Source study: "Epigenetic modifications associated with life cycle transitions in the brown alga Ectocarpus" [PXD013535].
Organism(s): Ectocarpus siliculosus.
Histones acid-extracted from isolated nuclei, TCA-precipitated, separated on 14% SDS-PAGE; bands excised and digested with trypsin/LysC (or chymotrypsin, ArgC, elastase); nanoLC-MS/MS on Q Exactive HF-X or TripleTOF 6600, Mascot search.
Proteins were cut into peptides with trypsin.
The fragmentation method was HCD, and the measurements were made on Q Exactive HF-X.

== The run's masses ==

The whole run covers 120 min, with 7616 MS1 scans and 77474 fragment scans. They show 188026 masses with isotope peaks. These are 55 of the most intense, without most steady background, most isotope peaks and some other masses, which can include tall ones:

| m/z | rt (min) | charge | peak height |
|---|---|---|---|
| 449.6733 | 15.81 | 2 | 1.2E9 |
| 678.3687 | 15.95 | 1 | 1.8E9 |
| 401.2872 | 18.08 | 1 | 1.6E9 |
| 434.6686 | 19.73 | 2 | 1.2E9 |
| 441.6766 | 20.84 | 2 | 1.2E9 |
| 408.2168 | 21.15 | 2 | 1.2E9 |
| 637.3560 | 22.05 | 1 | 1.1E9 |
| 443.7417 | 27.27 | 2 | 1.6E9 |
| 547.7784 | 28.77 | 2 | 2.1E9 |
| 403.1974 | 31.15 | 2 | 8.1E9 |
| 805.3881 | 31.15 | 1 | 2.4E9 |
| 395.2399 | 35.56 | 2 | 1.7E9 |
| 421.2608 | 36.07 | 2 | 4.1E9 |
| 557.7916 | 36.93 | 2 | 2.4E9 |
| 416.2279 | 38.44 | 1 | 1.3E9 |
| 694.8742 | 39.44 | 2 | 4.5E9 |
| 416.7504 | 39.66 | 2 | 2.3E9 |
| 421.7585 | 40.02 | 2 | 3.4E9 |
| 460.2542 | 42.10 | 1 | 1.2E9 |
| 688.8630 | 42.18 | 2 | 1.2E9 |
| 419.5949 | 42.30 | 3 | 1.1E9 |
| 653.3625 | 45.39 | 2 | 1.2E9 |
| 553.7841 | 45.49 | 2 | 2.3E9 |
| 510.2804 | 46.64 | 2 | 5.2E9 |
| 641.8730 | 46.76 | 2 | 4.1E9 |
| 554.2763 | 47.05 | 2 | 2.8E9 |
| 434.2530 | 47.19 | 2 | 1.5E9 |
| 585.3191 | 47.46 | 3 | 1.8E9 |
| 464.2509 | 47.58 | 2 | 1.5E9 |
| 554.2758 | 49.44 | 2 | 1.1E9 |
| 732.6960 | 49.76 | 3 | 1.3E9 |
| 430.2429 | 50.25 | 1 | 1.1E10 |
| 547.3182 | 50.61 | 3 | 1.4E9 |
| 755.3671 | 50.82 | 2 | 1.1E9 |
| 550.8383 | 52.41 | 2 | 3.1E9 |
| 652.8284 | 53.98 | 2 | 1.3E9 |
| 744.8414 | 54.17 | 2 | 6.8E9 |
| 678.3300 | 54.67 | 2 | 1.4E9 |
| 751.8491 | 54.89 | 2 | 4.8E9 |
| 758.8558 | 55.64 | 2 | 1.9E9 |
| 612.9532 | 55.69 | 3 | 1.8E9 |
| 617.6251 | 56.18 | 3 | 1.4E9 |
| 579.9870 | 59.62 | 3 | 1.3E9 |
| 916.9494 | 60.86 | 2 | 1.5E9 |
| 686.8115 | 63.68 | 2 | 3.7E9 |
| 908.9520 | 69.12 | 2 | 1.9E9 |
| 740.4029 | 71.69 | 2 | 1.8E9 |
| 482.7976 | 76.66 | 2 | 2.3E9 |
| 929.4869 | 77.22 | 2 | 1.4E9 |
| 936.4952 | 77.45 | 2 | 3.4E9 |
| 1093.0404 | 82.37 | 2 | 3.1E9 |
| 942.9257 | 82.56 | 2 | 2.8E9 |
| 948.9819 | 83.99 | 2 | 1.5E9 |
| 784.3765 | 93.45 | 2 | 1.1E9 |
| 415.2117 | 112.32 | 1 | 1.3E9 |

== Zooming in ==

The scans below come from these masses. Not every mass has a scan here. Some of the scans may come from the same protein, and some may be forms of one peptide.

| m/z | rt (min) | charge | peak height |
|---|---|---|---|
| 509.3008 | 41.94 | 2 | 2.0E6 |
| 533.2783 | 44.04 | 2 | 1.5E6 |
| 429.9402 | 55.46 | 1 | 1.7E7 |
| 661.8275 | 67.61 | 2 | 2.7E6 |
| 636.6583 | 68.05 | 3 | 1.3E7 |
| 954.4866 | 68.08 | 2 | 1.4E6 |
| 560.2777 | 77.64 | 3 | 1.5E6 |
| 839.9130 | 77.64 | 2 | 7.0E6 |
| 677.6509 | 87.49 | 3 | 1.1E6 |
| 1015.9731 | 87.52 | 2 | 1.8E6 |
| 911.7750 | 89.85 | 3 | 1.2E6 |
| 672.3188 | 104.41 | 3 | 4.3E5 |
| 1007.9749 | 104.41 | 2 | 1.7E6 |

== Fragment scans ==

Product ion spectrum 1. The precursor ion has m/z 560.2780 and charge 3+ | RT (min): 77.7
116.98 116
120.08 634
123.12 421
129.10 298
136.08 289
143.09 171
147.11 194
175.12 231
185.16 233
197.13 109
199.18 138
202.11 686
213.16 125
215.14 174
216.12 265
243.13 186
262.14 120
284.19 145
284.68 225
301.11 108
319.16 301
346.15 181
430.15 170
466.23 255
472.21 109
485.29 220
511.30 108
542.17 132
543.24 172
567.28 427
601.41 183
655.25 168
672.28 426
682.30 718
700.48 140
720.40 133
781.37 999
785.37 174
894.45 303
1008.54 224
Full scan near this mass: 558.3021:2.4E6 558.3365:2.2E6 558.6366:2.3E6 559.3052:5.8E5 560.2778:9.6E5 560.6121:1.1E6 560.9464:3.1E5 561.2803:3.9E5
Likeliest peptide: IENDAEIIVDTFGDK [99%]
Source protein: ADF-H domain-containing protein (Esi_0349_0021, D7FYP5)
Interpreted peaks: 120.08 immonium F; 129.10 y1-H2O; 147.11 y1; 185.16 int IV-CO; 213.16 int IV; 215.14 a2; 243.13 b2; 262.14 y2; 301.11 int NDA; 319.16 y3; 430.15 int ENDA; 466.23 y4; 472.21 b4; 543.24 b5; 567.28 y5; 655.25 b6-NH3; 672.28 b6; 682.30 y6; 781.37 y7; 785.37 b7; 894.45 y8

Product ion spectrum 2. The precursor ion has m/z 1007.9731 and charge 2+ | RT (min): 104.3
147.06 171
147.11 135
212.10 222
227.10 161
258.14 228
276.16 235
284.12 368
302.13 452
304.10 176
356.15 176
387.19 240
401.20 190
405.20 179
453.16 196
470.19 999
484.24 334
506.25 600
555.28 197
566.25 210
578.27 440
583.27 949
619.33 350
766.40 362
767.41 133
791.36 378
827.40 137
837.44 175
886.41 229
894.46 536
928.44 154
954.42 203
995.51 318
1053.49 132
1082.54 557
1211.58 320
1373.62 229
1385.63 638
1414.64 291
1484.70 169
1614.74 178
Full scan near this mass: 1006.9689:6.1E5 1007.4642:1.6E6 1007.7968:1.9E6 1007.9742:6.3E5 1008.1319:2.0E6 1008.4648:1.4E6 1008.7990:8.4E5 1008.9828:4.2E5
Likeliest peptide: [+42.0106]-TTGVTVNDEAVEMFNAFK [90%]
Source protein: ADF-H domain-containing protein (Esi_0349_0021, D7FYP5)
Interpreted peaks: 147.11 y1; 227.10 b2-H2O; 284.12 b3-H2O; 302.13 b3; 401.20 b4; 484.24 b5-H2O; 886.41 y7; 1414.64 y12; 1614.74 y14

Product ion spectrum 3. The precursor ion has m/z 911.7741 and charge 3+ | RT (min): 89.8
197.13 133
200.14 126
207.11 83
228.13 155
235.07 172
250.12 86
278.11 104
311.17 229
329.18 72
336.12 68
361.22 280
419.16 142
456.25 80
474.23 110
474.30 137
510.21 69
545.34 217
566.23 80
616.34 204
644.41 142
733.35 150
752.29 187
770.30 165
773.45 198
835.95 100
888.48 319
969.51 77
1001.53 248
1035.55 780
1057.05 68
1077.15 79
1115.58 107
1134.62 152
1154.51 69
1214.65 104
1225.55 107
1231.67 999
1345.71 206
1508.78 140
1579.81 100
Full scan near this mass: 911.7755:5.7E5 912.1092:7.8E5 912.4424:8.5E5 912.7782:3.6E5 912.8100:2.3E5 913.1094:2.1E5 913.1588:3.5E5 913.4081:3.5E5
Likeliest peptide: SM[+15.9949]TTFGEPTSVAYNPVFDEVAISVR [99%]
Source protein: Alkaline phosphatase (Esi_0016_0048, D7FLI4)
Interpreted peaks: 197.13 int PV; 235.07 b2; 250.12 int YN-CO; 278.11 int YN; 311.17 int NPV; 336.12 b3; 361.22 y3; 419.16 b4-H2O; 456.25 int PTSVA; 474.23 int YNPV; 474.30 y4; 545.34 y5; 566.23 b5-H2O; 616.34 y11++; 644.41 y6; 752.29 b7-H2O; 770.30 b7; 773.45 y7; 888.48 y8; 1035.55 y9; 1134.62 y10; 1154.51 b11; 1214.65 y11-NH3; 1225.55 b12; 1231.67 y11; 1345.71 y12; 1508.78 y13; 1579.81 y14

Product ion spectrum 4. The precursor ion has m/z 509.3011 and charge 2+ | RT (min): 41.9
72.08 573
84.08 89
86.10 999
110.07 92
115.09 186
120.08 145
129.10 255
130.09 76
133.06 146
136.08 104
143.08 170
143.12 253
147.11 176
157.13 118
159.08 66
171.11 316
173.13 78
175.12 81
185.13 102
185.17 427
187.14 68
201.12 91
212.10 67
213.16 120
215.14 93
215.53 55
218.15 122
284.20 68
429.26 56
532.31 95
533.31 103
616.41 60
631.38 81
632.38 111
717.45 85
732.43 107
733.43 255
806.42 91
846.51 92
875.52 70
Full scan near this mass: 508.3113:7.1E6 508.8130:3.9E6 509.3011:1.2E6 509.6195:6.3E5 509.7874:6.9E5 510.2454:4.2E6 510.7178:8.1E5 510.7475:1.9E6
Likeliest peptide: AASATGVSILK [85%]; or other [15%]
Source protein: Alkaline phosphatase (Esi_0016_0048, D7FLI4)
Interpreted peaks: 72.08 immonium V; 84.08 immonium K-NH3; 86.10 immonium L/I; 115.09 a2; 129.10 y1-H2O; 130.09 y1-NH3; 143.08 b2; 147.11 y1; 212.10 b3-H2O; 429.26 y9-H2O++; 616.41 y6; 717.45 y7; 875.52 y9

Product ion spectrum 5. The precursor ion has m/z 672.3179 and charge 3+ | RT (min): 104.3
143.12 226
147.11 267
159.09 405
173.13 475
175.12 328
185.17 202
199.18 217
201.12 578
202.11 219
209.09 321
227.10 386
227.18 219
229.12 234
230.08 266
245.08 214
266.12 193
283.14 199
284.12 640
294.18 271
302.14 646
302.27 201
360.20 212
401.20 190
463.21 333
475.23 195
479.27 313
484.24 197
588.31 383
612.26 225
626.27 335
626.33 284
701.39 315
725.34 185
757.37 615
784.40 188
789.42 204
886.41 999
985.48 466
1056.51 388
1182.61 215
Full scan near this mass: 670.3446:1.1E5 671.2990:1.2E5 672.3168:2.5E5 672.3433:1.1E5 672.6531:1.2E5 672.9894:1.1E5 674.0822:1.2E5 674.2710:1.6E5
The same neutral mass as scan 2, in a different charge state and at about the same time. The peaks in common include that scan's b3, b4, y1 and y7.
Likeliest peptide: [+42.0106]-TTGVTVNDEAVEMFNAFK [99%]
Source protein: ADF-H domain-containing protein (Esi_0349_0021, D7FYP5)
Interpreted peaks: 147.11 y1; 173.13 int VT-CO; 201.12 int VT; 227.10 b2-H2O; 229.12 int VE; 230.08 int ND; 245.08 int DE; 284.12 b3-H2O; 294.18 y2; 302.14 b3; 401.20 b4; 479.27 y4; 484.24 b5-H2O; 626.33 y5; 757.37 y6; 886.41 y7; 985.48 y8; 1056.51 y9

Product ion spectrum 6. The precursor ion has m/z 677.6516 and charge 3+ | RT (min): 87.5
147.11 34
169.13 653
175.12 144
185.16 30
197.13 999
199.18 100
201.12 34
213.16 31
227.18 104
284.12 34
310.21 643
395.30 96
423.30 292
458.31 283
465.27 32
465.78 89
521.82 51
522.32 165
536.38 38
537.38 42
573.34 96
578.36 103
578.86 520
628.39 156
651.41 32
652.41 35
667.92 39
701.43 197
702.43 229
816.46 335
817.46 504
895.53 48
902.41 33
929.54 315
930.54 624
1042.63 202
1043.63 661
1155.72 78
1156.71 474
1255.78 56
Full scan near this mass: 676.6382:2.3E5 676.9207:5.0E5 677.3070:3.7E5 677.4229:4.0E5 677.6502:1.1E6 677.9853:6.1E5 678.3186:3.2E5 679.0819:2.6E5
Likeliest peptide: [+42.0106]-TTGVTVNDEAVEM[+15.9949]FNAFK [60%]; or other [40%]
Source protein: ADF-H domain-containing protein (Esi_0349_0021, D7FYP5), if the peptide is right
Interpreted peaks: 147.11 y1; 284.12 b3-H2O; 902.41 y7

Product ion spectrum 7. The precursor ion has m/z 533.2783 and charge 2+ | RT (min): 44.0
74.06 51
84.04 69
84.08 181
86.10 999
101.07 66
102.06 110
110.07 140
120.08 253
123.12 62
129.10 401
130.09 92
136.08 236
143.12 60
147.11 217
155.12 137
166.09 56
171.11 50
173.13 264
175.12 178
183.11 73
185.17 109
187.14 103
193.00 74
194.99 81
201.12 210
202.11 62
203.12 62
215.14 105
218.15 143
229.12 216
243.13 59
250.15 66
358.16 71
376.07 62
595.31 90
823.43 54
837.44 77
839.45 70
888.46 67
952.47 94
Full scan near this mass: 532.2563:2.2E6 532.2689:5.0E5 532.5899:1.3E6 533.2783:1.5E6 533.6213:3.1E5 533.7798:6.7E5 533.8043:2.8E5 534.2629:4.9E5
Likeliest peptide: IDEITM[+15.9949]LSK [99%]
Source protein: Large ribosomal subunit protein uL29c (rpl29, D1J744)
Interpreted peaks: 74.06 immonium T; 84.04 immonium E-H2O; 84.08 immonium K-NH3; 86.10 immonium L/I; 102.06 immonium E; 129.10 y1-H2O; 130.09 y1-NH3; 147.11 y1; 201.12 a2; 229.12 b2; 358.16 b3; 595.31 y5; 837.44 y7; 888.46 y8-CH4SO; 952.47 y8

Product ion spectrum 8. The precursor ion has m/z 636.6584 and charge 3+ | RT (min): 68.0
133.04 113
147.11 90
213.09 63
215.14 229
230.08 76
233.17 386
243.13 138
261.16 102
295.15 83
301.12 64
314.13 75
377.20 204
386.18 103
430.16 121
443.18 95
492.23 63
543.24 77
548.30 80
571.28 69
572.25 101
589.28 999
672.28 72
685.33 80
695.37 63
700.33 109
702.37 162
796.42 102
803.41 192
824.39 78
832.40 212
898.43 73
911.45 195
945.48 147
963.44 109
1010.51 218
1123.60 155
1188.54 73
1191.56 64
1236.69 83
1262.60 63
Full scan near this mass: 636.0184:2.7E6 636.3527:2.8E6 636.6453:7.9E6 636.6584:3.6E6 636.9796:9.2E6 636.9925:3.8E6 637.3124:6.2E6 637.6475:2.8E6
Relative to scan 1, this peptide measures about 229.14 Da heavier. The peaks in common include that scan's b2, b5, b6 and y1. Moved by the same mass: that scan's y3 to 548.30 (y5 here), y4 to 695.37 (y6 here), y5 to 796.42 (y7 here), y6 to 911.45 (y8 here), y7 to 1010.51 (y9 here).
Likeliest peptide: IENDAEIIVDTFGDKTK [99%]
Source protein: ADF-H domain-containing protein (Esi_0349_0021, D7FYP5)
Interpreted peaks: 147.11 y1; 215.14 a2; 243.13 b2; 301.12 int NDA; 430.16 int ENDA; 543.24 b5; 548.30 y5; 672.28 b6; 695.37 y6; 796.42 y7; 911.45 y8; 1010.51 y9; 1123.60 y10; 1236.69 y11
Probably co-isolated: LFTFHADIC[+57.0215]TLPDTEK/3 at m/z 636.64, with 261.16 b2; 377.20 y3; 492.23 y4; 589.28 y5; 702.37 y6; 803.41 y7; 832.40 b7; 945.48 b8; 963.44 y8; 1191.56 y10; 1262.60 y11

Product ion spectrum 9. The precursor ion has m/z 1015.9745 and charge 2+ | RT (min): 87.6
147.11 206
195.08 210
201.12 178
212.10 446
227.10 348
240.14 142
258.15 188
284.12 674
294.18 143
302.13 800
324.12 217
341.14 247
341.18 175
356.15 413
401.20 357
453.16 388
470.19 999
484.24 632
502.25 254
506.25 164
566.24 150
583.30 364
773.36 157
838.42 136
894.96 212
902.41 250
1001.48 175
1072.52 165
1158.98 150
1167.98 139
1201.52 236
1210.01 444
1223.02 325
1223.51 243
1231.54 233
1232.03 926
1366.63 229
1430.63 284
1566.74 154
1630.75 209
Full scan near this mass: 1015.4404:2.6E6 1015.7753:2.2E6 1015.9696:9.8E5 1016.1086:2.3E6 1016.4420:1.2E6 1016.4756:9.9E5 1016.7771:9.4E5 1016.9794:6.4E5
Compared with scan 5, this peptide measures about 16.00 Da heavier. Shared peaks include scan 5's b3, b4, y1 and y2. Shifted by that mass: scan 5's y6 to 773.36, y7 to 902.41, y8 to 1001.48, y9 to 1072.52.
Likeliest peptide: [+42.0106]-TTGVTVNDEAVEM[+15.9949]FNAFK [99%]
Source protein: ADF-H domain-containing protein (Esi_0349_0021, D7FYP5)
Interpreted peaks: 147.11 y1; 201.12 int VT; 227.10 b2-H2O; 240.14 int TGV-H2O; 258.15 int TGV; 284.12 b3-H2O; 294.18 y2; 302.13 b3; 401.20 b4; 484.24 b5-H2O; 502.25 b5; 773.36 y6; 902.41 y7; 1001.48 y8; 1072.52 y9; 1366.63 y12-CH4SO; 1430.63 y12; 1566.74 y14-CH4SO; 1630.75 y14

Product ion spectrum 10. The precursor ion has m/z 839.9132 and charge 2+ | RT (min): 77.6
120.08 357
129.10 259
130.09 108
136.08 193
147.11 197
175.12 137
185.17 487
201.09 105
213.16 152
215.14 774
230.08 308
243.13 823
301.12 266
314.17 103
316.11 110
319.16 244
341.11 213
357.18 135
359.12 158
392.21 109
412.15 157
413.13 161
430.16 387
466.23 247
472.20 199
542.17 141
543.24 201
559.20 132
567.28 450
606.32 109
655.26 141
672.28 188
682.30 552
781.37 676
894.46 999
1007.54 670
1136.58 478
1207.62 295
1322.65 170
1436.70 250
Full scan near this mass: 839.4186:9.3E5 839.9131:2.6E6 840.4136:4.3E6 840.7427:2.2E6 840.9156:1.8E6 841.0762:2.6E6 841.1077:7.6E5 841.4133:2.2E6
The same neutral mass as scan 1, at another charge and at about the same time. Recurring here: scan 1's b6, y1, y3, y4, y5, y6, y7 and y8.
Likeliest peptide: IENDAEIIVDTFGDK [99%]
Source protein: ADF-H domain-containing protein (Esi_0349_0021, D7FYP5)
Interpreted peaks: 120.08 immonium F; 129.10 y1-H2O; 130.09 y1-NH3; 147.11 y1; 185.17 int IV-CO; 201.09 int AE; 213.16 int IV; 215.14 a2; 230.08 int ND; 243.13 b2; 301.12 int NDA; 314.17 int AEI; 316.11 int DAE; 319.16 y3; 341.11 int END-H2O; 357.18 b3; 359.12 int END; 430.16 int ENDA; 466.23 y4; 472.20 b4; 543.24 b5; 567.28 y5; 655.26 b6-NH3; 672.28 b6; 682.30 y6; 781.37 y7; 894.46 y8; 1007.54 y9; 1136.58 y10; 1207.62 y11; 1322.65 y12; 1436.70 y13

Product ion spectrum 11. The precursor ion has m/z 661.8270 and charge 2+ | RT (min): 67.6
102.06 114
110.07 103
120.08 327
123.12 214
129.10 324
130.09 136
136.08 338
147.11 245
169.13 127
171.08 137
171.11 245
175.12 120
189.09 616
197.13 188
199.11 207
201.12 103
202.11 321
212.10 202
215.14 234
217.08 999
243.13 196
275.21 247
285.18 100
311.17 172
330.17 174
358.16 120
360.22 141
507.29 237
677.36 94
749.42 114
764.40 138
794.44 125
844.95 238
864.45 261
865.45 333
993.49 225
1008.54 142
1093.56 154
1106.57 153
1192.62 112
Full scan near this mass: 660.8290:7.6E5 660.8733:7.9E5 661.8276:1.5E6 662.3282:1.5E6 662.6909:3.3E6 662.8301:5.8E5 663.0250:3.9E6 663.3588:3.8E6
Likeliest peptide: SELEDEIFNVK [99%]
Source protein: Large ribosomal subunit protein uL29c (rpl29, D1J744)
Interpreted peaks: 102.06 immonium E; 120.08 immonium F; 129.10 y1-H2O; 130.09 y1-NH3; 147.11 y1; 189.09 a2; 215.14 int EL-CO; 217.08 b2; 243.13 int EL; 330.17 b3; 358.16 int LED; 360.22 y3; 507.29 y4; 749.42 y6; 864.45 y7; 993.49 y8; 1106.57 y9

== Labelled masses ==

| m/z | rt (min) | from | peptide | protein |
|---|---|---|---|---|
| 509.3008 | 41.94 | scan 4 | AASATGVSILK | Alkaline phosphatase (D7FLI4) |
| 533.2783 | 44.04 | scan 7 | IDEITM[+15.9949]LSK | rpl29 |
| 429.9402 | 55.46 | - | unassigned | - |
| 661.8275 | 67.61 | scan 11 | SELEDEIFNVK | rpl29 |
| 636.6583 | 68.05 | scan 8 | IENDAEIIVDTFGDKTK | ADF-H domain-containing protein (D7FYP5) |
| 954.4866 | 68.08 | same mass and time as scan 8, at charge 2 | IENDAEIIVDTFGDKTK | ADF-H domain-containing protein (D7FYP5) |
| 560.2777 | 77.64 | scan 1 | IENDAEIIVDTFGDK | ADF-H domain-containing protein (D7FYP5) |
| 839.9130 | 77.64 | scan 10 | IENDAEIIVDTFGDK | ADF-H domain-containing protein (D7FYP5) |
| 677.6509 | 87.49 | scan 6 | [+42.0106]-TTGVTVNDEAVEM[+15.9949]FNAFK (uncertain) | ADF-H domain-containing protein (D7FYP5), if the peptide is right |
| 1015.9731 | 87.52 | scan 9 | [+42.0106]-TTGVTVNDEAVEM[+15.9949]FNAFK | ADF-H domain-containing protein (D7FYP5) |
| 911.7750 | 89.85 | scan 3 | SM[+15.9949]TTFGEPTSVAYNPVFDEVAISVR | Alkaline phosphatase (D7FLI4) |
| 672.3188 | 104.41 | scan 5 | [+42.0106]-TTGVTVNDEAVEMFNAFK | ADF-H domain-containing protein (D7FYP5) |
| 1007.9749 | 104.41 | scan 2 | [+42.0106]-TTGVTVNDEAVEMFNAFK | ADF-H domain-containing protein (D7FYP5) |

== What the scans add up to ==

- Scans 1, 2, 5, 8, 9 and 10: 3 peptides of ADF-H domain-containing protein (Esi_0349_0021, D7FYP5). These scans cover residues 2-19 and 34-50 of its 140 residues. Scan 6 may belong here too.
- Scans 3 and 4: 2 peptides of Alkaline phosphatase (Esi_0016_0048, D7FLI4). These scans cover residues 30-40 and 55-79 of its 503 residues.
- Scans 7 and 11: 2 peptides of Large ribosomal subunit protein uL29c (rpl29, D1J744). These scans cover residues 6-25 of its 64 residues.